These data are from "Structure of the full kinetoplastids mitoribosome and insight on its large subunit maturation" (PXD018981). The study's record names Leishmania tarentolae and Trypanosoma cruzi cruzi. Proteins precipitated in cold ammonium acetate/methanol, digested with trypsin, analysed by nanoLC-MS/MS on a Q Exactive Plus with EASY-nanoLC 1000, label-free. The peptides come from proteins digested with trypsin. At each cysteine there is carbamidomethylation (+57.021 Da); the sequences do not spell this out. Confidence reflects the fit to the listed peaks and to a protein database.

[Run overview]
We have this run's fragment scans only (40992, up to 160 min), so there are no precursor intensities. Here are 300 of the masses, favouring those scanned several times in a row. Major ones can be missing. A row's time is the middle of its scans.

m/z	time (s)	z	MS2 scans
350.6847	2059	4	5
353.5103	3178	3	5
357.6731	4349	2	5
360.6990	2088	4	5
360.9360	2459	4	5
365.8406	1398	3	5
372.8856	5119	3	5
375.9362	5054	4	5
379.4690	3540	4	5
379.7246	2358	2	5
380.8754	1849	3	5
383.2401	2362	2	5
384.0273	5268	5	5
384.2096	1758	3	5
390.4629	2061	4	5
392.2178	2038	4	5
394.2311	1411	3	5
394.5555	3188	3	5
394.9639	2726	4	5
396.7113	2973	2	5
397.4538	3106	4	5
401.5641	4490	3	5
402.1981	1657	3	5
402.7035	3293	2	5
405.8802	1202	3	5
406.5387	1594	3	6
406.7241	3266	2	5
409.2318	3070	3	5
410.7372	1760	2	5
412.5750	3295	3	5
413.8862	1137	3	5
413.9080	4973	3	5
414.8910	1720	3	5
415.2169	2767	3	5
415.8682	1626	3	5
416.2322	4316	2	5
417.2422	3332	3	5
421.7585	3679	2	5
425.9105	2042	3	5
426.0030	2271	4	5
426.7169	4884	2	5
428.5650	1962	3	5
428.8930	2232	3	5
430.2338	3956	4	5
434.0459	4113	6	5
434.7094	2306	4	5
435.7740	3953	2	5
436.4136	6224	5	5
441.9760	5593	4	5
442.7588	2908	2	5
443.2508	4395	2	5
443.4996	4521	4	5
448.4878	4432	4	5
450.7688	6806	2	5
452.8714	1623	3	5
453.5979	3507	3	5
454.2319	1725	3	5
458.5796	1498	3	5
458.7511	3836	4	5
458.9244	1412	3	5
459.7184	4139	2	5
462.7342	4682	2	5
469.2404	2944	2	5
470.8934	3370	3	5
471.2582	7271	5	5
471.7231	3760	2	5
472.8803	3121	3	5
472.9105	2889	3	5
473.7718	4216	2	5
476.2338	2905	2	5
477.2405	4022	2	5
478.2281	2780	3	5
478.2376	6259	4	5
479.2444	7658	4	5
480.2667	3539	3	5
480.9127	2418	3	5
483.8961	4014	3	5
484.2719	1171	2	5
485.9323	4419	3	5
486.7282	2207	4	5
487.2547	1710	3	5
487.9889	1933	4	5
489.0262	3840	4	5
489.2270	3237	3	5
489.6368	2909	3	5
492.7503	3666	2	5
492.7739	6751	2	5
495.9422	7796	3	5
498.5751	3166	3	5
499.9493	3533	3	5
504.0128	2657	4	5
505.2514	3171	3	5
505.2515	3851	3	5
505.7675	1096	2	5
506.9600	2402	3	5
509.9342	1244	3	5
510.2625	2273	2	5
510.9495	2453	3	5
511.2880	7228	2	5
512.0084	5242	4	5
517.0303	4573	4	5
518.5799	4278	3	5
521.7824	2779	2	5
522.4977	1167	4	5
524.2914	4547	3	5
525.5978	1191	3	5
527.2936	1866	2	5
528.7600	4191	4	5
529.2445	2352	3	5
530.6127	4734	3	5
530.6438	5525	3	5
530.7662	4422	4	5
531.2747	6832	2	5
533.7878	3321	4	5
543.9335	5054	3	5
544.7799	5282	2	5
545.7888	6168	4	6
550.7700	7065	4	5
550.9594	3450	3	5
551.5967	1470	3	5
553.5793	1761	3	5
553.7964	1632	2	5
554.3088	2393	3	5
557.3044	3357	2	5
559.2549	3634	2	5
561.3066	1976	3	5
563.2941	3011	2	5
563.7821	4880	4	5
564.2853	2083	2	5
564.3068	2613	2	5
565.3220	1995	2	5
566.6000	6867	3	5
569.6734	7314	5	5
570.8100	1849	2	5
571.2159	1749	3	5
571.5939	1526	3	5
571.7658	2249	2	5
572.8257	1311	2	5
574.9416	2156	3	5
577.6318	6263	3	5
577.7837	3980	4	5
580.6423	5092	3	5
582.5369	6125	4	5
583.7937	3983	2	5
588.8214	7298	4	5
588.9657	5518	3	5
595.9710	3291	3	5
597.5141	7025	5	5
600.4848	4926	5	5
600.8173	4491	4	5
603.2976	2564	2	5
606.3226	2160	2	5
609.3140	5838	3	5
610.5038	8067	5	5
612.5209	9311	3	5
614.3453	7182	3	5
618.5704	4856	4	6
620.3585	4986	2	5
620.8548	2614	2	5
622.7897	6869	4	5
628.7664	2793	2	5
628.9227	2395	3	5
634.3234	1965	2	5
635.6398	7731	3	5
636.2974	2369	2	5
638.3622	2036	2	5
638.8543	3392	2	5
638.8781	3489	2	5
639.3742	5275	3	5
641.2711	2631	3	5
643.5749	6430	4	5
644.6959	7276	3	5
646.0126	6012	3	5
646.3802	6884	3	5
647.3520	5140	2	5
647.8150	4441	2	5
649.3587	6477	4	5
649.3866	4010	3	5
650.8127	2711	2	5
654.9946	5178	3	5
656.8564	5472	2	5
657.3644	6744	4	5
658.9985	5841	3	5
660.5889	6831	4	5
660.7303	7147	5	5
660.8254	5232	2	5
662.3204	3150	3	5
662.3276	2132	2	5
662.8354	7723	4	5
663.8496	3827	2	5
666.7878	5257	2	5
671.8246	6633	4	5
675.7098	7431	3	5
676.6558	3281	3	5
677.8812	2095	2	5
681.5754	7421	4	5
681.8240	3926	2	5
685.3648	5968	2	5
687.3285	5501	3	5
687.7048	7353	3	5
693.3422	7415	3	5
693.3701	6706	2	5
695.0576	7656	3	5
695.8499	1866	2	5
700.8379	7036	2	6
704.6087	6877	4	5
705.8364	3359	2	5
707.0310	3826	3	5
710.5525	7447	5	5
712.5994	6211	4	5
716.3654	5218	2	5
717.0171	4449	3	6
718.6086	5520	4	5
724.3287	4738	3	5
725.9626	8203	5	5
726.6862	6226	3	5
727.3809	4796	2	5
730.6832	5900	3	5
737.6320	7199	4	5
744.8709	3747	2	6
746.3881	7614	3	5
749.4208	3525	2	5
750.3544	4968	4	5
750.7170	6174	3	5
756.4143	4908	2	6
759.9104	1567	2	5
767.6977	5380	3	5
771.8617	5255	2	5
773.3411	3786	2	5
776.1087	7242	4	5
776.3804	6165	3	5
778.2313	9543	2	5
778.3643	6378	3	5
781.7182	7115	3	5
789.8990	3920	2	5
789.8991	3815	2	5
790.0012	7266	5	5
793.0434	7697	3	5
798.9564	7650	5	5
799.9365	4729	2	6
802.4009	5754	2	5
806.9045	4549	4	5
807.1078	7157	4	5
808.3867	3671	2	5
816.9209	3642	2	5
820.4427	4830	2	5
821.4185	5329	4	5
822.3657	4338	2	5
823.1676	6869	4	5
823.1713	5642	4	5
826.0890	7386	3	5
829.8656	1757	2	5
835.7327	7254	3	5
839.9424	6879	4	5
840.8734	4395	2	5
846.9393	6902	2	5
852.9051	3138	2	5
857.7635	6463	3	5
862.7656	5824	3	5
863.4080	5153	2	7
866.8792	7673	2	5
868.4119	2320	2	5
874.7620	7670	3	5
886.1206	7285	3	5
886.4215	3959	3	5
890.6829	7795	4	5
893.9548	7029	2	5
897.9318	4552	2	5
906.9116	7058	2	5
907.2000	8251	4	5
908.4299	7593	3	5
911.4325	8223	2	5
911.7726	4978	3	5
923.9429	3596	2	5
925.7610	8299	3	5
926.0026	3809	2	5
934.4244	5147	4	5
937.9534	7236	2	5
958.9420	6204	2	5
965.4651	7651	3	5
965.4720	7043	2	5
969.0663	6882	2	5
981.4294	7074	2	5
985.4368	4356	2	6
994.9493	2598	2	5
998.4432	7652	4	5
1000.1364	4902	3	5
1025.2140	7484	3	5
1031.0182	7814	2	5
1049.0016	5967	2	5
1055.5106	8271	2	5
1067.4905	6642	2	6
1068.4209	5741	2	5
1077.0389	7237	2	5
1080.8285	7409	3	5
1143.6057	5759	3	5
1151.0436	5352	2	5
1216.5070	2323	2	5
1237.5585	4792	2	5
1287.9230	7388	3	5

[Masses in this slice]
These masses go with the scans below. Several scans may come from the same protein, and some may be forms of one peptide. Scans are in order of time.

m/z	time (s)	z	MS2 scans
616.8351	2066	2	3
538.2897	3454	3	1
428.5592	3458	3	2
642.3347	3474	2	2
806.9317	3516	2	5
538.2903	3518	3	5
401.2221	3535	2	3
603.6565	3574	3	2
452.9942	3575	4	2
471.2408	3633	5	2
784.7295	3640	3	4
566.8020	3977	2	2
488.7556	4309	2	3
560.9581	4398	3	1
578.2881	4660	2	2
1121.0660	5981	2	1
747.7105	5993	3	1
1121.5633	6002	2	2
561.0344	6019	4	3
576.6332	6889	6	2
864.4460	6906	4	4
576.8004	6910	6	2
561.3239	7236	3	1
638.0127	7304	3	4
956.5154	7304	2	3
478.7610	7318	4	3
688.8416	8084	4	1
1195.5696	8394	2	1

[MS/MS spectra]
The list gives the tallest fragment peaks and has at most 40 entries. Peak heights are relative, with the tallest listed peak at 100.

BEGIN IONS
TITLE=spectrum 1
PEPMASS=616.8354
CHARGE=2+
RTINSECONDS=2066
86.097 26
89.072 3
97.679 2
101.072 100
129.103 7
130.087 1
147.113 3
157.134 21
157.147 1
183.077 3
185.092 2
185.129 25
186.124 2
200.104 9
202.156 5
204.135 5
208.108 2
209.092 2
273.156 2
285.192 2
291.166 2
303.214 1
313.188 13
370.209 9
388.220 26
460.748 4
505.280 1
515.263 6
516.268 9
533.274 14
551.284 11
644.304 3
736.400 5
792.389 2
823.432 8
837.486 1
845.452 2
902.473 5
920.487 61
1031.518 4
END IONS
Candidate peptides:
1. LAQPSGKYPSGK	99%
Explained peaks: 101.072 = Q immonium; 920.487 = y(9); 86.097 = L/I immonium; 388.220 = y(4); 185.129 = b(2); 157.134 = a(2); 533.274 = y(5)-H2O; 313.188 = b(3); 551.284 = y(5); 200.104 = internal-AQ; 370.209 = y(4)-H2O; 516.268 = y(10)-NH3++; 823.432 = y(8); 129.103 = y(1)-H2O; 204.135 = y(2); 736.400 = y(7); 902.473 = y(9)-H2O; 460.748 = y(9)++; 1031.518 = y(10)-NH3; 147.113 = y(1); 285.192 = a(3); 185.092 = internal-PS; 291.166 = y(3); 845.452 = b(8); 273.156 = y(3)-H2O; 186.124 = y(2)-H2O; 130.087 = y(1)-NH3

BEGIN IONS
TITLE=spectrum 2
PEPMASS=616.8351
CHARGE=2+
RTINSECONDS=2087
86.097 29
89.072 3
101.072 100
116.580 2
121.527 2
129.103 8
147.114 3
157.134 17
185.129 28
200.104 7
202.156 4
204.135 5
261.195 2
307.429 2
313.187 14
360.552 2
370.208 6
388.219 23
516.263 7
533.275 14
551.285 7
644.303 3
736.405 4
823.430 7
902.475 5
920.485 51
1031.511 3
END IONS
The same precursor as scan 1 and at about the same time. The peaks in common include that scan's b(3), y(1), y(2), y(4), y(5), y(7), y(8) and y(9).
Candidate peptides:
1. LAQPSGKYPSGK	99%
Explained peaks: 101.072 = Q immonium; 920.485 = y(9); 86.097 = L/I immonium; 185.129 = b(2); 388.219 = y(4); 157.134 = a(2); 313.187 = b(3); 533.275 = y(5)-H2O; 129.103 = y(1)-H2O; 823.430 = y(8); 200.104 = internal-AQ; 516.263 = y(10)-NH3++; 551.285 = y(5); 370.208 = y(4)-H2O; 204.135 = y(2); 902.475 = y(9)-H2O; 736.405 = y(7); 147.114 = y(1); 1031.511 = y(10)-NH3

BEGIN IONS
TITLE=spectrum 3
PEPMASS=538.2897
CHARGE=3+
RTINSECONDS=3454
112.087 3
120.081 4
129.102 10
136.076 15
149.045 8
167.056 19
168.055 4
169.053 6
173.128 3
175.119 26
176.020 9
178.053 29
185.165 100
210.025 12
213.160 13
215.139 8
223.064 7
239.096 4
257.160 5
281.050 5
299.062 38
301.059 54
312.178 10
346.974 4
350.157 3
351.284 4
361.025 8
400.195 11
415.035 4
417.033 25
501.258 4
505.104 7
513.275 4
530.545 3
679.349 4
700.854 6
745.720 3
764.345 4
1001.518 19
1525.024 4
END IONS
Candidate peptides:
1. VLNERPPQNQYVR	90%
Explained peaks: 185.165 = a(2); 175.119 = y(1); 1001.518 = y(8); 136.076 = Y immonium; 213.160 = b(2); 400.195 = internal-NER; 700.854 = y(11)++; 257.160 = y(2)-NH3; 513.275 = internal-LNER; 679.349 = y(5); 501.258 = y(8)++; 112.087 = R-NH3 immonium

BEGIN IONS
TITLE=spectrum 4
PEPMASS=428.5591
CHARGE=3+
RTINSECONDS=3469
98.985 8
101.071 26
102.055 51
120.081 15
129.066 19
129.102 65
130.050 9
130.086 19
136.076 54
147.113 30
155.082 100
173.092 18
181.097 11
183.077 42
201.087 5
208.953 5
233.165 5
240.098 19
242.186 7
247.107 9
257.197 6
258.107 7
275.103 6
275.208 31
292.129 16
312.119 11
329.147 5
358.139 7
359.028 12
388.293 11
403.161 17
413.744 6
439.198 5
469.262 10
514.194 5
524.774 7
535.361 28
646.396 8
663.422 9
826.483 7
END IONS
Candidate peptides:
1. EAEQYQFIKK	99%
Explained peaks: 129.102 = y(1)-H2O; 136.076 = Y immonium; 102.055 = a(1); 183.077 = b(2)-H2O; 275.208 = y(2); 147.113 = y(1); 535.361 = y(4); 101.071 = Q immonium; 130.086 = y(1)-NH3; 240.098 = internal-EQ-H2O; 173.092 = a(2); 292.129 = internal-QY; 120.081 = F immonium; 312.119 = b(3)-H2O; 388.293 = y(3); 469.262 = y(7)-NH3++; 663.422 = y(5); 646.396 = y(5)-NH3; 242.186 = internal-IK; 258.107 = internal-EQ; 826.483 = y(6); 413.744 = y(6)++; 257.197 = y(2)-H2O; 201.087 = b(2); 329.147 = internal-AEQ; 439.198 = internal-YQF

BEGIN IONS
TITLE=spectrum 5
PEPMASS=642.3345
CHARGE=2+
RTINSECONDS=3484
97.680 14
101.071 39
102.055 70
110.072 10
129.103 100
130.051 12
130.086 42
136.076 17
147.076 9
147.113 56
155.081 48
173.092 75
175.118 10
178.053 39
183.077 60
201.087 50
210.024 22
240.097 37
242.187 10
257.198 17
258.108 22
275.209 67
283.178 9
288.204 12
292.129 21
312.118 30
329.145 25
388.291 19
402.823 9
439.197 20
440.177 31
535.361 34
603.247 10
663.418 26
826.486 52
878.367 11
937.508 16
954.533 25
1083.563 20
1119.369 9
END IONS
Same neutral mass as scan 4, in a different charge state and at about the same time. Recurring here: that scan's b(2), y(1), y(2), y(3), y(4), y(5) and y(6).
Candidate peptides:
1. EAEQYQFIKK	99%
Explained peaks: 129.103 = y(1)-H2O; 173.092 = a(2); 102.055 = a(1); 275.209 = y(2); 183.077 = b(2)-H2O; 147.113 = y(1); 826.486 = y(6); 201.087 = b(2); 130.086 = y(1)-NH3; 101.071 = Q immonium; 240.097 = internal-EQ-H2O; 535.361 = y(4); 440.177 = b(4)-H2O; 312.118 = b(3)-H2O; 663.418 = y(5); 329.145 = internal-AEQ; 954.533 = y(7); 258.108 = internal-EQ; 292.129 = internal-QY; 439.197 = internal-YQF; 388.291 = y(3); 257.198 = y(2)-H2O; 136.076 = Y immonium; 937.508 = y(7)-NH3; 878.367 = b(7)-H2O; 242.187 = internal-IK; 603.247 = b(5)-H2O

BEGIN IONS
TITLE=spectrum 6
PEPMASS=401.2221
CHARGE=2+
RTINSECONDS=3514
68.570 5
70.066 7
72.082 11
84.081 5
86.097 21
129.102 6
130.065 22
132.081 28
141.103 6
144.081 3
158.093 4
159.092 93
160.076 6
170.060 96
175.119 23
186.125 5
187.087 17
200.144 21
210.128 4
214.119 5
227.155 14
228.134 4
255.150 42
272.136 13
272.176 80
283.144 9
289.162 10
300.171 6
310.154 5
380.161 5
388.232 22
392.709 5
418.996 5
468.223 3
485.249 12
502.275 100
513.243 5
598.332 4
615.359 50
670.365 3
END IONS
Candidate peptides: not identified

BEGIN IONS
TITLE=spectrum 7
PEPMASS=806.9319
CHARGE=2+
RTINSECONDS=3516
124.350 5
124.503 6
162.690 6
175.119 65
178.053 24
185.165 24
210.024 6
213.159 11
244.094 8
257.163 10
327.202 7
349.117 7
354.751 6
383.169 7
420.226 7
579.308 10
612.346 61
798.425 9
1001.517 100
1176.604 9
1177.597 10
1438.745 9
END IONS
The same neutral mass as scan 3, at another charge. Shared peaks include that scan's b(2), y(1) and y(8).
Candidate peptides:
1. VLNERPPQNQYVR	99%
Explained peaks: 1001.517 = y(8); 175.119 = y(1); 612.346 = b(5); 185.165 = a(2); 213.159 = b(2); 257.163 = y(2)-NH3; 579.308 = y(9)++; 1176.604 = b(10); 798.425 = precursor-NH3++; 1438.745 = b(12); 244.094 = internal-NE; 420.226 = y(3)-NH3; 327.202 = b(3)

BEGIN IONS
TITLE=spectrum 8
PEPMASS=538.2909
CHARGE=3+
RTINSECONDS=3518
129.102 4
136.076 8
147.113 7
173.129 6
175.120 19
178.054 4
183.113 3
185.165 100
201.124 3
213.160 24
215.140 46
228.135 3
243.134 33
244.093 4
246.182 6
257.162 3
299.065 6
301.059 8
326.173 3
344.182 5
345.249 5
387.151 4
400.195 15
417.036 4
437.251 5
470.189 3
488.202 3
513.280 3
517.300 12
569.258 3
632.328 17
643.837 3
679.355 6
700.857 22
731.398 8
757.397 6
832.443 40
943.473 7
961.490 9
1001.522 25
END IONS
Same neutral mass as scan 7, in a different charge state and at about the same time. Shared peaks include scan 7's b(2), y(1) and y(8).
Candidate peptides:
1. VLNERPPQNQYVR	99%
Explained peaks: 185.165 = a(2); 1001.522 = y(8); 213.160 = b(2); 700.857 = y(11)++; 175.120 = y(1); 400.195 = internal-NER; 136.076 = Y immonium; 757.397 = y(12)++; 679.355 = y(5); 437.251 = y(3); 244.093 = internal-NE; 513.280 = internal-LNER; 643.837 = y(10)++; 257.162 = y(2)-NH3; 228.135 = internal-LN

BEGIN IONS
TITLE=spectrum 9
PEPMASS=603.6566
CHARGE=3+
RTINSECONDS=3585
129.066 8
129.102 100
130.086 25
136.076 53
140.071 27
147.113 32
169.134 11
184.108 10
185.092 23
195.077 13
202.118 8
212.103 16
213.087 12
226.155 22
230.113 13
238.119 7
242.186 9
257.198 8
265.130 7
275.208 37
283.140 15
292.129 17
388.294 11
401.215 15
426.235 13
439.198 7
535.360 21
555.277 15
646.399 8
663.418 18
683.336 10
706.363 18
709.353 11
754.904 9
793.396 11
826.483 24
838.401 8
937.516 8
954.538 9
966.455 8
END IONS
Against scan 4, the neutral mass is about 525.29 Da heavier. The peaks in common include that scan's y(1), y(2), y(3), y(4), y(5) and y(6).
Candidate peptides:
1. QTAPKEAEQYQFIKK	99%
Explained peaks: 129.102 = y(1)-H2O; 136.076 = Y immonium; 275.208 = y(2); 147.113 = y(1); 130.086 = y(1)-NH3; 826.483 = y(6); 226.155 = internal-PK; 535.360 = y(4); 663.418 = y(5); 292.129 = internal-QY; 212.103 = b(2)-H2O; 283.140 = b(3)-H2O; 555.277 = internal-PKEAE; 230.113 = b(2); 426.235 = internal-APKE; 213.087 = b(2)-NH3; 388.294 = y(3); 709.353 = b(7)-NH3; 683.336 = internal-PKEAEQ; 242.186 = internal-IK; 754.904 = y(12)++; 954.538 = y(7); 838.401 = b(8)-NH3; 257.198 = y(2)-H2O; 966.455 = b(9)-NH3; 202.118 = a(2); 937.516 = y(7)-NH3; 439.198 = internal-YQF

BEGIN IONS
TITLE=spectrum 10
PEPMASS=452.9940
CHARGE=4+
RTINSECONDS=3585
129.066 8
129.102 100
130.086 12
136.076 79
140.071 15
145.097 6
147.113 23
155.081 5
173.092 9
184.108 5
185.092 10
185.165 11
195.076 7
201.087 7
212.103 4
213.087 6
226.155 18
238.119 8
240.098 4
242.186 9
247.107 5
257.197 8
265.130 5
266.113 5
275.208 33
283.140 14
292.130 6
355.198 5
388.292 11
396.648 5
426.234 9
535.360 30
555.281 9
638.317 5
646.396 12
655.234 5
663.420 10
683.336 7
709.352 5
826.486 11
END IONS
The same neutral mass as scan 9, at another charge and at about the same time. Recurring here: that scan's y(1), y(2), y(3), y(4), y(5) and y(6).
Candidate peptides:
1. QTAPKEAEQYQFIKK	90%
Explained peaks: 129.102 = y(1)-H2O; 136.076 = Y immonium; 275.208 = y(2); 535.360 = y(4); 147.113 = y(1); 226.155 = internal-PK; 283.140 = b(3)-H2O; 130.086 = y(1)-NH3; 646.396 = y(5)-NH3; 388.292 = y(3); 826.486 = y(6); 663.420 = y(5); 173.092 = internal-TA; 242.186 = internal-IK; 426.234 = internal-APKE; 555.281 = internal-PKEAE; 257.197 = y(2)-H2O; 683.336 = internal-PKEAEQ; 201.087 = internal-EA; 145.097 = internal-TA-CO; 292.130 = internal-QY; 213.087 = b(2)-NH3; 638.317 = b(6)-NH3; 709.352 = b(7)-NH3; 155.081 = internal-TA-H2O; 355.198 = internal-PKE; 212.103 = b(2)-H2O

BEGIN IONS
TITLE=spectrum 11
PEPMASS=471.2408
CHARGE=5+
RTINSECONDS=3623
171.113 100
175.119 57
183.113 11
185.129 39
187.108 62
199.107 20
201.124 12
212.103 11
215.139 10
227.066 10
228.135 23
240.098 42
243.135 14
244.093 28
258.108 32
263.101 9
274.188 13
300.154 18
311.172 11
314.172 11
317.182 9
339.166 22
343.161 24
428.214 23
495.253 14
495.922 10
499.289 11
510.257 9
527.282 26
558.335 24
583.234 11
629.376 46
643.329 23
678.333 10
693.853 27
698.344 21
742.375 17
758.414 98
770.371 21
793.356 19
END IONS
Candidate peptides:
1. GLEQVQDVPTSTDRKPTGMHR	99%
Explained peaks: 171.113 = b(2); 175.119 = y(1); 693.853 = y(12)++; 527.282 = b(5); 343.161 = internal-VQD; 428.214 = b(4); 643.329 = y(11)++; 698.344 = y(6); 770.371 = b(7); 300.154 = b(3); 742.375 = y(13)++; 495.253 = y(13)+++; 499.289 = a(5); 510.257 = b(5)-NH3

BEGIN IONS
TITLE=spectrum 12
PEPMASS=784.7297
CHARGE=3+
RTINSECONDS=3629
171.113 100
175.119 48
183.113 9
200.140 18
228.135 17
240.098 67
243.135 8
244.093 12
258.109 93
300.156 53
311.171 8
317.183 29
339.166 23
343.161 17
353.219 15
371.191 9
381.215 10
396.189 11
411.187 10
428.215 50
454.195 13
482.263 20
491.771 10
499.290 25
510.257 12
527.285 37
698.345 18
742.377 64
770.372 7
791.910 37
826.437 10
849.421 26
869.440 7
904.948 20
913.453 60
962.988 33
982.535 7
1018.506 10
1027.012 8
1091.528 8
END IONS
The same neutral mass as scan 11, at another charge and at about the same time. Recurring here: that scan's b(2), b(3), b(4), b(5), b(7), y(1), y(6) and y(13)++.
Candidate peptides:
1. GLEQVQDVPTSTDRKPTGMHR	99%
Explained peaks: 171.113 = b(2); 258.109 = internal-EQ; 240.098 = internal-EQ-H2O; 742.377 = y(13)++; 913.453 = y(16)++; 300.156 = b(3); 428.215 = b(4); 175.119 = y(1); 791.910 = y(14)++; 527.285 = b(5); 962.988 = y(17)++; 849.421 = y(15)++; 499.290 = a(5); 904.948 = y(16)-NH3++; 200.140 = internal-QV-CO; 698.345 = y(6); 343.161 = internal-VQD; 228.135 = internal-QV; 510.257 = b(5)-NH3; 244.093 = internal-QD; 491.771 = y(8)++; 826.437 = y(7); 1018.506 = y(18)-NH3++; 411.187 = b(4)-NH3; 371.191 = internal-LEQ; 1091.528 = y(19)++; 1027.012 = y(18)++; 243.135 = internal-LE; 982.535 = y(8); 869.440 = b(8); 770.372 = b(7)

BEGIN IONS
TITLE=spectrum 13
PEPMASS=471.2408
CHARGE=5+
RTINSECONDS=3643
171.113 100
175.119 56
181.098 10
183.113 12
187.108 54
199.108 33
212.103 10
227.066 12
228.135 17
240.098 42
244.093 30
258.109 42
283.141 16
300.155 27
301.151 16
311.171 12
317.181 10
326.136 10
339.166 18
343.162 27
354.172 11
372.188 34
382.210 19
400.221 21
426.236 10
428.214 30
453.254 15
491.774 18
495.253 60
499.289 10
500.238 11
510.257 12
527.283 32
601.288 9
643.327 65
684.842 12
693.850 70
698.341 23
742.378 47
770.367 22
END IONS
The same precursor as scan 11 and at about the same time. The peaks in common include that scan's b(5), b(7), y(1), y(6), y(11)++, y(12)++, y(13)++ and y(13)+++.
Candidate peptides:
1. GLEQVQDVPTSTDRKPTGMHR	99%
Explained peaks: 171.113 = b(2); 693.850 = y(12)++; 643.327 = y(11)++; 495.253 = y(13)+++; 175.119 = y(1); 742.378 = y(13)++; 240.098 = internal-EQ-H2O; 258.109 = internal-EQ; 199.108 = internal-PT; 527.283 = b(5); 244.093 = internal-QD; 428.214 = b(4); 343.162 = internal-VQD; 300.155 = b(3); 698.341 = y(6); 770.367 = b(7); 400.221 = a(4); 491.774 = y(8)++; 228.135 = internal-QV; 301.151 = y(5)++; 684.842 = y(12)-H2O++; 510.257 = b(5)-NH3; 500.238 = y(4); 499.289 = a(5); 181.098 = internal-PT-H2O; 601.288 = y(5)

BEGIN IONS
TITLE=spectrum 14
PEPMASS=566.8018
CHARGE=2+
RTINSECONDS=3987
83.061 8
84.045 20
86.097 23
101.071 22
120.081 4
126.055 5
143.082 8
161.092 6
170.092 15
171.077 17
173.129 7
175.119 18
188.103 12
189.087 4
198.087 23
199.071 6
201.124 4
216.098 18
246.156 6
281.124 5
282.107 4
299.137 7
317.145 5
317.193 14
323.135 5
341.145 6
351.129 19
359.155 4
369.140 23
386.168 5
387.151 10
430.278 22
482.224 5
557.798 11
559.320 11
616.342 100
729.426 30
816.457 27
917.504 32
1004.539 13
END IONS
Candidate peptides:
1. QSTSLGELAAR	99%
Explained peaks: 616.342 = y(6); 917.504 = y(9); 729.426 = y(7); 816.457 = y(8); 86.097 = L/I immonium; 198.087 = b(2)-H2O; 101.071 = a(1); 430.278 = y(4); 84.045 = E-H2O immonium; 175.119 = y(1); 216.098 = b(2); 171.077 = internal-ST-H2O; 317.193 = y(3); 1004.539 = y(10); 188.103 = a(2); 559.320 = y(5); 557.798 = precursor-H2O++; 387.151 = b(4)-NH3; 143.082 = internal-AA; 299.137 = b(3)-H2O; 173.129 = internal-SL-CO; 161.092 = internal-ST-CO; 199.071 = b(2)-NH3; 246.156 = y(2); 317.145 = b(3); 386.168 = b(4)-H2O; 189.087 = internal-ST; 201.124 = internal-SL

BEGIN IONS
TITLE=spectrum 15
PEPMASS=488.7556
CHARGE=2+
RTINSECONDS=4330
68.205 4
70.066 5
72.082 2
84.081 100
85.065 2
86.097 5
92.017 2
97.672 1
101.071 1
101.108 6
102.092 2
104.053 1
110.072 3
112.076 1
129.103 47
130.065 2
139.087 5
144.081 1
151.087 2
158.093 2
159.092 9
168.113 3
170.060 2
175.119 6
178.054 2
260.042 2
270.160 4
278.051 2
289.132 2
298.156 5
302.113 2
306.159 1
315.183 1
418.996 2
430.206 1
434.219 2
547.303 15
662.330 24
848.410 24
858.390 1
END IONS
Candidate peptides:
1. KWDLQMR	99%
Explained peaks: 84.081 = K-NH3 immonium; 848.410 = y(6); 662.330 = y(5); 547.303 = y(4); 159.092 = W immonium; 101.108 = a(1); 175.119 = y(1); 86.097 = L/I immonium; 298.156 = b(2)-NH3; 434.219 = y(3); 289.132 = y(2)-NH3; 158.093 = y(1)-NH3; 104.053 = M immonium; 306.159 = y(2); 101.071 = Q immonium; 315.183 = b(2); 430.206 = b(3)

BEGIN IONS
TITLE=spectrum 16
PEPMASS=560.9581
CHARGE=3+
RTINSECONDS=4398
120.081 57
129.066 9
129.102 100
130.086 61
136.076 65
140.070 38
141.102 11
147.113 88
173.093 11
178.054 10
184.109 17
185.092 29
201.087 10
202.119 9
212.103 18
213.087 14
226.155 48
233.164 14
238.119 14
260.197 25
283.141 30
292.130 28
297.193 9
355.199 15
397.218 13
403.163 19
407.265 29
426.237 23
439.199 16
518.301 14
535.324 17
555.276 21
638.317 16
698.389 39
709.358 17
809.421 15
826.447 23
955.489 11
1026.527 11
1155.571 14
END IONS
Against scan 10, the neutral mass is about 128.09 Da lighter. The peaks in common include that scan's y(1). Moved by the same mass: that scan's y(3) to 260.197 (y(2) here), y(4) to 407.265 (y(3) here), y(5) to 535.324 (y(4) here), y(6) to 698.389 (y(5) here).
Candidate peptides:
1. QTAPKEAEQYQFIK	99%
Explained peaks: 129.102 = y(1)-H2O; 147.113 = y(1); 136.076 = Y immonium; 130.086 = y(1)-NH3; 120.081 = F immonium; 226.155 = internal-PK; 698.389 = y(5); 283.141 = b(3)-H2O; 407.265 = y(3); 292.130 = internal-QY; 260.197 = y(2); 826.447 = y(6); 426.237 = internal-APKE; 555.276 = internal-PKEAE; 212.103 = b(2)-H2O; 709.358 = b(7)-NH3; 535.324 = y(4); 439.199 = internal-YQF; 638.317 = b(6)-NH3; 355.199 = internal-PKE; 809.421 = y(6)-NH3; 1155.571 = y(9); 518.301 = y(4)-NH3; 213.087 = b(2)-NH3; 1026.527 = y(8); 955.489 = y(7); 173.093 = internal-TA; 201.087 = internal-EA; 297.193 = internal-APK; 202.119 = a(2)

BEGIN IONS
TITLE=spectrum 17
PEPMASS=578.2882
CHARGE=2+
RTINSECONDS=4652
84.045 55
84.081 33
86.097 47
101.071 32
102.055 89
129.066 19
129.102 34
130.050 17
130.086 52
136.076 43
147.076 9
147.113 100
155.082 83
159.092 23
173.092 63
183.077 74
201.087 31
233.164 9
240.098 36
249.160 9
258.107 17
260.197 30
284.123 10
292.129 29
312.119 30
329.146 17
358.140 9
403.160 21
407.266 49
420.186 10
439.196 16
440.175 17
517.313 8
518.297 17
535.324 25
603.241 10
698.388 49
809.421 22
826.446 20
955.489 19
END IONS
Compared with scan 5, the neutral mass is about 128.09 Da lighter. Shared peaks include that scan's b(2) and y(1). Moved by the same mass: scan 5's y(3) to 260.197 (y(2) here), y(4) to 407.266 (y(3) here), y(5) to 535.324 (y(4) here), y(6) to 698.388 (y(5) here), y(7) to 826.446 (y(6) here).
Candidate peptides:
1. EAEQYQFIK	99%
Explained peaks: 147.113 = y(1); 102.055 = a(1); 183.077 = b(2)-H2O; 173.092 = a(2); 84.045 = E-H2O immonium; 130.086 = y(1)-NH3; 698.388 = y(5); 407.266 = y(3); 86.097 = L/I immonium; 136.076 = Y immonium; 240.098 = internal-EQ-H2O; 129.102 = y(1)-H2O; 84.081 = K-NH3 immonium; 101.071 = Q immonium; 201.087 = b(2); 260.197 = y(2); 312.119 = b(3)-H2O; 292.129 = internal-QY; 535.324 = y(4); 809.421 = y(6)-NH3; 826.446 = y(6); 955.489 = y(7); 518.297 = y(4)-NH3; 329.146 = internal-AEQ; 258.107 = internal-EQ; 440.175 = b(4)-H2O; 439.196 = internal-YQF; 603.241 = b(5)-H2O; 420.186 = internal-QYQ; 517.313 = y(4)-H2O

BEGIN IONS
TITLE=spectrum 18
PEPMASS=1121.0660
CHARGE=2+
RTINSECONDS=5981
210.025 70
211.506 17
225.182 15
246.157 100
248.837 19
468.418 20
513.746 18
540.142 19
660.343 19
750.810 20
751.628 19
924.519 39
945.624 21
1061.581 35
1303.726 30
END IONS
Candidate peptides:
1. FTQMMEAVEIHPLQKPDAR	60%
Explained peaks: 246.157 = y(2); 924.519 = y(8); 1061.581 = y(9); 1303.726 = y(11)

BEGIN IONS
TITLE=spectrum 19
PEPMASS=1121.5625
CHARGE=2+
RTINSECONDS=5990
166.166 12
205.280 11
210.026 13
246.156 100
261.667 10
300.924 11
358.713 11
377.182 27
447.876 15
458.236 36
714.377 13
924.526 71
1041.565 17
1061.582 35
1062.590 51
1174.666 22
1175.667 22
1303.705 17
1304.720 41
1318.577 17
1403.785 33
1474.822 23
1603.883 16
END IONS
Candidate peptides:
1. FTQMMEAVEIHPLQKPDAR selected as M+1	90%
Explained peaks: 246.156 = y(2); 924.526 = y(8); 1062.590 = y(9) M+1; 458.236 = y(4); 1061.582 = y(9); 377.182 = b(3); 1175.667 = y(10) M+1; 1174.666 = y(10); 1303.705 = y(11)

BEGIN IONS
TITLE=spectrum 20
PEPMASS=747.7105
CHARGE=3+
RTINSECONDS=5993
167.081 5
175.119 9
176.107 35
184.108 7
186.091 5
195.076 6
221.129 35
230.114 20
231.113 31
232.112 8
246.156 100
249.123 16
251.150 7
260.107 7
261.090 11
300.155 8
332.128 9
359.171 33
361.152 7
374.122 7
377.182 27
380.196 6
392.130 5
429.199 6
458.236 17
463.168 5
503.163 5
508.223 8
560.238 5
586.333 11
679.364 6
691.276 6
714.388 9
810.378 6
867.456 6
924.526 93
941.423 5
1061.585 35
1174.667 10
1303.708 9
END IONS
Candidate peptides:
1. FTQMMEAVEIHPLQKPDAR	99%
Explained peaks: 246.156 = y(2); 924.526 = y(8); 221.129 = a(2); 1061.585 = y(9); 359.171 = b(3)-H2O; 231.113 = b(2)-H2O; 377.182 = b(3); 230.114 = internal-TQ; 458.236 = y(4); 249.123 = b(2); 261.090 = internal-ME; 586.333 = y(5); 1174.667 = y(10); 332.128 = internal-MEA; 175.119 = y(1); 1303.708 = y(11); 714.388 = y(6); 232.112 = internal-QM-CO; 508.223 = b(4); 300.155 = internal-EAV; 374.122 = internal-MME-H2O; 251.150 = internal-IH; 260.107 = internal-QM; 361.152 = internal-TQM; 429.199 = internal-EAVE; 867.456 = y(15)++; 380.196 = internal-EIH; 392.130 = internal-MME; 463.168 = internal-MMEA

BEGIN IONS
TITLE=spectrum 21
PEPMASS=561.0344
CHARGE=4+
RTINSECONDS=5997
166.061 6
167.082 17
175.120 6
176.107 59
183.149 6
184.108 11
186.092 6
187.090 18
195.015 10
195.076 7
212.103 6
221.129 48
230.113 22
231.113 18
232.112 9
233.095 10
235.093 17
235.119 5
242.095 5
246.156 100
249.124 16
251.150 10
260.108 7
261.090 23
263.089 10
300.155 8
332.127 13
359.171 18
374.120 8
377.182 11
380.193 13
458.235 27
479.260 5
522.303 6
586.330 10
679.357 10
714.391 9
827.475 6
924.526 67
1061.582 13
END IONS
The same neutral mass as scan 20, at another charge and at about the same time. Shared peaks include scan 20's b(3), y(1), y(2), y(4), y(5), y(6), y(8) and y(9).
Candidate peptides:
1. FTQMMEAVEIHPLQKPDAR	99%
Explained peaks: 246.156 = y(2); 924.526 = y(8); 221.129 = a(2); 458.235 = y(4); 261.090 = internal-ME; 230.113 = internal-TQ; 359.171 = b(3)-H2O; 231.113 = b(2)-H2O; 235.093 = internal-MM-CO; 249.124 = b(2); 332.127 = internal-MEA; 1061.582 = y(9); 380.193 = internal-EIH; 377.182 = b(3); 586.330 = y(5); 233.095 = internal-ME-CO; 251.150 = internal-IH; 263.089 = internal-MM; 714.391 = y(6); 232.112 = internal-QM-CO; 300.155 = internal-EAV; 260.108 = internal-QM; 175.120 = y(1); 212.103 = internal-TQ-H2O; 827.475 = y(7); 235.119 = internal-HP; 479.260 = internal-VEIH

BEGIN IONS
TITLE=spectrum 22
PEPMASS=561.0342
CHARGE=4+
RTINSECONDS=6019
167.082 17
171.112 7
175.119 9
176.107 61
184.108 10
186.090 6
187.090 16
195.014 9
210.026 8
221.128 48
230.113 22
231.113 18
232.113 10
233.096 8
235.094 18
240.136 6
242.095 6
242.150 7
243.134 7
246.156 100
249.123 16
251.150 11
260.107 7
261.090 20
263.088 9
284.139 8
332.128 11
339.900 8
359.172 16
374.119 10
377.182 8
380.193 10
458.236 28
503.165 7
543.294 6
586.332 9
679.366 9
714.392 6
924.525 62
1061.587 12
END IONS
The same precursor as scan 21 and at about the same time. The peaks in common include that scan's b(3), y(1), y(2), y(4), y(5), y(6), y(8) and y(9).
Candidate peptides:
1. FTQMMEAVEIHPLQKPDAR	99%
Explained peaks: 246.156 = y(2); 924.525 = y(8); 221.128 = a(2); 458.236 = y(4); 230.113 = internal-TQ; 261.090 = internal-ME; 231.113 = b(2)-H2O; 235.094 = internal-MM-CO; 249.123 = b(2); 359.172 = b(3)-H2O; 1061.587 = y(9); 332.128 = internal-MEA; 251.150 = internal-IH; 380.193 = internal-EIH; 232.113 = internal-QM-CO; 175.119 = y(1); 586.332 = y(5); 263.088 = internal-MM; 233.096 = internal-ME-CO; 377.182 = b(3); 171.112 = internal-AV; 243.134 = internal-EI; 242.150 = internal-LQ; 260.107 = internal-QM; 714.392 = y(6)

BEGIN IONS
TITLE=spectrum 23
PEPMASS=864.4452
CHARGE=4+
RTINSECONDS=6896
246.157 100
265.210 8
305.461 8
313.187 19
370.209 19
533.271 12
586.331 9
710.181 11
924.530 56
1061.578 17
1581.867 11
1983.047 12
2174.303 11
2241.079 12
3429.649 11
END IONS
Relative to scan 20, the neutral mass is about 1213.64 Da heavier. Recurring here: scan 20's y(2), y(5), y(8) and y(9).
Candidate peptides:
1. LAQPSGKYPSGKFTQMMEAVEIHPLQKPDAR	60%
Explained peaks: 246.157 = y(2); 924.530 = y(8); 370.209 = internal-PSGK; 313.187 = b(3); 1061.578 = y(9); 2241.079 = y(19); 533.271 = internal-PSGKY; 586.331 = y(5)

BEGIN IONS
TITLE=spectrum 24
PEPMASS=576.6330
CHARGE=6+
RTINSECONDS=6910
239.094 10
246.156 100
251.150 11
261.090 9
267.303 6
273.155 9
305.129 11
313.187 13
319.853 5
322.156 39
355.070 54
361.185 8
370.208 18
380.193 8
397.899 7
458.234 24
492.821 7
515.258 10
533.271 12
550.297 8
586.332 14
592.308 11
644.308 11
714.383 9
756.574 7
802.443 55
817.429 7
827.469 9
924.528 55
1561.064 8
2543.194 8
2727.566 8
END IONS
Against scan 20, this peptide measures about 1213.64 Da heavier. Shared peaks include that scan's y(2), y(4), y(5), y(6) and y(8).
Candidate peptides:
1. LAQPSGKYPSGKFTQMMEAVEIHPLQKPDAR	90%
Explained peaks: 246.156 = y(2); 924.528 = y(8); 458.234 = y(4); 370.208 = internal-PSGK; 586.332 = y(5); 313.187 = b(3); 533.271 = internal-PSGKY; 251.150 = internal-IH; 714.383 = y(6); 273.155 = internal-SGK; 827.469 = y(7); 261.090 = internal-ME; 361.185 = y(3); 380.193 = internal-EIH

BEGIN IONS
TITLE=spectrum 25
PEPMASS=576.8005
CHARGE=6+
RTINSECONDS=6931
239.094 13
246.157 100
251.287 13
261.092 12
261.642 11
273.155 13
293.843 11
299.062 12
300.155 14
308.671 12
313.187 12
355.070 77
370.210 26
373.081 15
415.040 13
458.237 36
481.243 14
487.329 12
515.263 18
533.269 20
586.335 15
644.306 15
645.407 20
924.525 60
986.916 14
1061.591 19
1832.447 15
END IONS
Candidate peptides:
1. LAQPSGKYPSGKFTQMMEAVEIHPLQKPDAR selected as M+1	60%
Explained peaks: 246.157 = y(2); 924.525 = y(8); 458.237 = y(4); 370.210 = internal-PSGK; 533.269 = internal-PSGKY; 1061.591 = y(9); 515.263 = b(10)++; 586.335 = y(5); 300.155 = internal-EAV; 273.155 = internal-SGK; 261.092 = internal-ME; 313.187 = b(3)

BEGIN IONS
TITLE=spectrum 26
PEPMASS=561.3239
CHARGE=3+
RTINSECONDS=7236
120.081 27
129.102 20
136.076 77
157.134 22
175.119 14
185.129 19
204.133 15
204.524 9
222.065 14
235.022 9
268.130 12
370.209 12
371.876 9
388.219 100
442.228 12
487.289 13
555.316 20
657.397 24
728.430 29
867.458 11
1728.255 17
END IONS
Candidate peptides: no peptide assigned

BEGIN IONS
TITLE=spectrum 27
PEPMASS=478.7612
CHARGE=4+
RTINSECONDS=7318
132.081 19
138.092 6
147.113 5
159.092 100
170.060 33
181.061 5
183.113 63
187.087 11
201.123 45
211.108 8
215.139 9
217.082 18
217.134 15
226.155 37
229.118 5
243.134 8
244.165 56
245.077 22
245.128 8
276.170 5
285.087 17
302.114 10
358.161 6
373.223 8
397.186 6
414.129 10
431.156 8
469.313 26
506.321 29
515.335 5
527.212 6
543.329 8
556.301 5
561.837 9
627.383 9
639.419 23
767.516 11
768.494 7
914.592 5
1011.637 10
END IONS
Candidate peptides:
1. EVWDELEPFKGLPKPK	99%
Explained peaks: 159.092 = W immonium; 244.165 = y(2); 201.123 = a(2); 226.155 = y(2)-H2O; 506.321 = y(9)++; 469.313 = y(4); 639.419 = y(6); 245.077 = internal-DE; 217.082 = internal-DE-CO; 217.134 = internal-PF-CO; 767.516 = y(7); 302.114 = internal-WD; 1011.637 = y(9); 627.383 = y(11)++; 215.139 = internal-EL-CO; 561.837 = y(10)-H2O++; 243.134 = internal-EL; 245.128 = internal-PF; 543.329 = internal-PFKGL; 211.108 = b(2)-H2O; 373.223 = internal-PFK; 431.156 = internal-WDE; 358.161 = internal-DEL; 397.186 = b(3)-H2O; 147.113 = y(1); 229.118 = b(2); 276.170 = internal-FK

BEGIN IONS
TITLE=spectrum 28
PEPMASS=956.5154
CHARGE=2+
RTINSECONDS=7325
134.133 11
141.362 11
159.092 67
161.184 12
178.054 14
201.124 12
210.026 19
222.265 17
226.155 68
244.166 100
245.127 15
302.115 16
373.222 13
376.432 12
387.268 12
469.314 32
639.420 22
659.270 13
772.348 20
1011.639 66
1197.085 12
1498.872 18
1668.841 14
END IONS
Same neutral mass as scan 27, in a different charge state and at about the same time. Shared peaks include that scan's y(2), y(4), y(6) and y(9).
Candidate peptides:
1. EVWDELEPFKGLPKPK	90%
Explained peaks: 244.166 = y(2); 226.155 = y(2)-H2O; 159.092 = W immonium; 1011.639 = y(9); 469.314 = y(4); 639.420 = y(6); 772.348 = b(6); 302.115 = internal-WD; 245.127 = internal-PF; 373.222 = internal-PFK; 659.270 = b(5); 201.124 = a(2)

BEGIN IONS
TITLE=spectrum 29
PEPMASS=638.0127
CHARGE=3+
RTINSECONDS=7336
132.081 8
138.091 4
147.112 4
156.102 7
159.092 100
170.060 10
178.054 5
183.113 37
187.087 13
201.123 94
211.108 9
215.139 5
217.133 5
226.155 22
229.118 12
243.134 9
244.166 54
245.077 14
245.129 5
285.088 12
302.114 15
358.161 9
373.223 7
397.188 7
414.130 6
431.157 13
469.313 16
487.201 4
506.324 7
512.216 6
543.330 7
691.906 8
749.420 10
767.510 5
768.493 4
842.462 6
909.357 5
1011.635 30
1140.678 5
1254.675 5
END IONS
The same neutral mass as scan 28, in a different charge state and at about the same time. The peaks in common include scan 28's y(2), y(4) and y(9).
Candidate peptides:
1. EVWDELEPFKGLPKPK	99%
Explained peaks: 159.092 = W immonium; 201.123 = a(2); 244.166 = y(2); 1011.635 = y(9); 226.155 = y(2)-H2O; 469.313 = y(4); 302.114 = internal-WD; 245.077 = internal-DE; 431.157 = internal-WDE; 229.118 = b(2); 749.420 = y(13)++; 211.108 = b(2)-H2O; 243.134 = internal-EL; 358.161 = internal-DEL; 691.906 = y(12)++; 543.330 = internal-PFKGL; 506.324 = y(9)++; 373.223 = internal-PFK; 397.188 = b(3)-H2O; 512.216 = b(4)-H2O; 842.462 = y(14)++; 215.139 = internal-EL-CO; 1140.678 = y(10); 767.510 = y(7); 217.133 = internal-PF-CO; 245.129 = internal-PF; 147.112 = y(1); 487.201 = internal-DELE

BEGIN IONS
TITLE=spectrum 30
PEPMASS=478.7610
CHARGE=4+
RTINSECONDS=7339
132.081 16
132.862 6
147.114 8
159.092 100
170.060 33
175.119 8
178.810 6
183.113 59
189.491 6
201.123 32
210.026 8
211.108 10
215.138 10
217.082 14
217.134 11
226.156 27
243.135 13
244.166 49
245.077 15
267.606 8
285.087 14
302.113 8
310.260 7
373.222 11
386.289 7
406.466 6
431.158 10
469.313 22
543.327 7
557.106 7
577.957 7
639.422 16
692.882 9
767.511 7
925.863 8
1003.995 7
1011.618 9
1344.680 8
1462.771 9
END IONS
The same precursor as scan 27 and at about the same time. Recurring here: scan 27's y(1), y(2), y(4), y(6), y(7) and y(9).
Candidate peptides:
1. EVWDELEPFKGLPKPK	90%
Explained peaks: 159.092 = W immonium; 244.166 = y(2); 201.123 = a(2); 226.156 = y(2)-H2O; 469.313 = y(4); 639.422 = y(6); 245.077 = internal-DE; 217.082 = internal-DE-CO; 243.135 = internal-EL; 373.222 = internal-PFK; 431.158 = internal-WDE; 211.108 = b(2)-H2O; 215.138 = internal-EL-CO; 1011.618 = y(9); 302.113 = internal-WD; 147.114 = y(1); 767.511 = y(7); 543.327 = internal-PFKGL

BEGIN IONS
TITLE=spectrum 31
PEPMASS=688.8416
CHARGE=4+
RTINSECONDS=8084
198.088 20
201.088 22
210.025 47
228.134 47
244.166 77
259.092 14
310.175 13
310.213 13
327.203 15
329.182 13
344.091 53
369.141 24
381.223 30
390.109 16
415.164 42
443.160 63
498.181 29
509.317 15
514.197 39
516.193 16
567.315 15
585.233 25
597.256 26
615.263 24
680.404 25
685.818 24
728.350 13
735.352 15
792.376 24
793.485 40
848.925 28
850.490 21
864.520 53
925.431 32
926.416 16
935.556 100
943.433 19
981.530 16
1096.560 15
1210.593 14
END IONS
Candidate peptides:
1. EGAEEVLNTILNVCNDMGNAVKHPK	99%
Explained peaks: 244.166 = y(2); 228.134 = internal-LN; 925.431 = b(9)-H2O; 381.223 = y(3); 498.181 = b(5)-H2O; 848.925 = y(15)++; 597.256 = b(6)-H2O; 685.818 = y(12)++; 792.376 = y(14)++; 369.141 = b(4)-H2O; 615.263 = b(6); 201.088 = internal-AE; 850.490 = y(8); 943.433 = b(9); 981.530 = y(9); 390.109 = internal-CND; 926.416 = b(9)-NH3; 516.193 = b(5); 735.352 = y(13)++; 509.317 = y(4); 327.203 = internal-VLN; 1096.560 = y(10); 1210.593 = y(11); 259.092 = internal-EE; 728.350 = b(7); 329.182 = internal-LNT

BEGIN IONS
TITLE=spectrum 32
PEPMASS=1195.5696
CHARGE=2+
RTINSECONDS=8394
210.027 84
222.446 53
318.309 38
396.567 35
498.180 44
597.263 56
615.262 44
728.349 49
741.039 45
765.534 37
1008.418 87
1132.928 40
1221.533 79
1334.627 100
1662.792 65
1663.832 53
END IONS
Candidate peptides:
1. EGAEEVLNTILNVCNDMGNAVK	60%
Explained peaks: 1334.627 = y(12); 1008.418 = y(9); 1221.533 = y(11); 1662.792 = y(15); 597.263 = b(6)-H2O; 728.349 = b(7); 615.262 = b(6); 498.180 = b(5)-H2O

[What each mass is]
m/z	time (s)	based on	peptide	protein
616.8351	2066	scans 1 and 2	LAQPSGKYPSGK	Uncharacterized protein (A0A640KQ02)
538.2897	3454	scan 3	VLNERPPQNQYVR	Uncharacterized protein (A0A640KV11)
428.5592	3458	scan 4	EAEQYQFIKK	Uncharacterized protein (A0A640KV11)
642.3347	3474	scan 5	EAEQYQFIKK	Uncharacterized protein (A0A640KV11)
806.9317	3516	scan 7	VLNERPPQNQYVR	Uncharacterized protein (A0A640KV11)
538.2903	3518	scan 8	VLNERPPQNQYVR	Uncharacterized protein (A0A640KV11)
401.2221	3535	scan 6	no label	-
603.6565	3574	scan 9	QTAPKEAEQYQFIKK	Uncharacterized protein (A0A640KV11)
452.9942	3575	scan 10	QTAPKEAEQYQFIKK	Uncharacterized protein (A0A640KV11)
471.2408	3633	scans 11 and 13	GLEQVQDVPTSTDRKPTGMHR	Uncharacterized protein (A0A640KV11)
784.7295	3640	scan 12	GLEQVQDVPTSTDRKPTGMHR	Uncharacterized protein (A0A640KV11)
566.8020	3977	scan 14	QSTSLGELAAR	Uncharacterized protein (A0A640KV11)
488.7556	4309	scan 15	KWDLQMR	Uncharacterized protein (A0A640KV11)
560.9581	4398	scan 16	QTAPKEAEQYQFIK	Uncharacterized protein (A0A640KV11)
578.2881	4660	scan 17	EAEQYQFIK	Uncharacterized protein (A0A640KV11)
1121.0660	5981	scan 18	FTQMMEAVEIHPLQKPDAR (uncertain)	Uncharacterized protein (A0A640KQ02), if the peptide is right
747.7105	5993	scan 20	FTQMMEAVEIHPLQKPDAR	Uncharacterized protein (A0A640KQ02)
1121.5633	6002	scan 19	FTQMMEAVEIHPLQKPDAR selected as M+1	Uncharacterized protein (A0A640KQ02)
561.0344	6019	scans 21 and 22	FTQMMEAVEIHPLQKPDAR	Uncharacterized protein (A0A640KQ02)
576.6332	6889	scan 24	LAQPSGKYPSGKFTQMMEAVEIHPLQKPDAR	Uncharacterized protein (A0A640KQ02)
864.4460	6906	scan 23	LAQPSGKYPSGKFTQMMEAVEIHPLQKPDAR (uncertain)	Uncharacterized protein (A0A640KQ02), if the peptide is right
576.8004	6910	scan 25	LAQPSGKYPSGKFTQMMEAVEIHPLQKPDAR selected as M+1 (uncertain)	Uncharacterized protein (A0A640KQ02), if the peptide is right
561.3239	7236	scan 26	no label	-
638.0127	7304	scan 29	EVWDELEPFKGLPKPK	Uncharacterized protein (A0A640KV11)
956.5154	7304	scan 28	EVWDELEPFKGLPKPK	Uncharacterized protein (A0A640KV11)
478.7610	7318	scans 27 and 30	EVWDELEPFKGLPKPK	Uncharacterized protein (A0A640KV11)
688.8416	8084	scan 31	EGAEEVLNTILNVCNDMGNAVKHPK	Uncharacterized protein (A0A640KV11)
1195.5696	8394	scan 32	EGAEEVLNTILNVCNDMGNAVK (uncertain)	Uncharacterized protein (A0A640KV11), if the peptide is right

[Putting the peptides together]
- Scans 1, 2, 19, 20, 21, 22 and 24: 3 peptides of Uncharacterized protein (LtaPh_3224700, A0A640KQ02). These scans cover residues 246-276 of its 284 residues. Scans 18, 23 and 25 may belong here too.
- Scans 3, 4, 5, 7, 8, 9, 10, 11, 12, 13, 14, 15, 16, 17, 27, 28, 29, 30 and 31: 10 peptides of Uncharacterized protein (LtaPh_3629800, A0A640KV11). These scans cover residues 34-54, 60-96, 135-145, 205-229 and 234-246 of its 346 residues. Scan 32 may belong here too.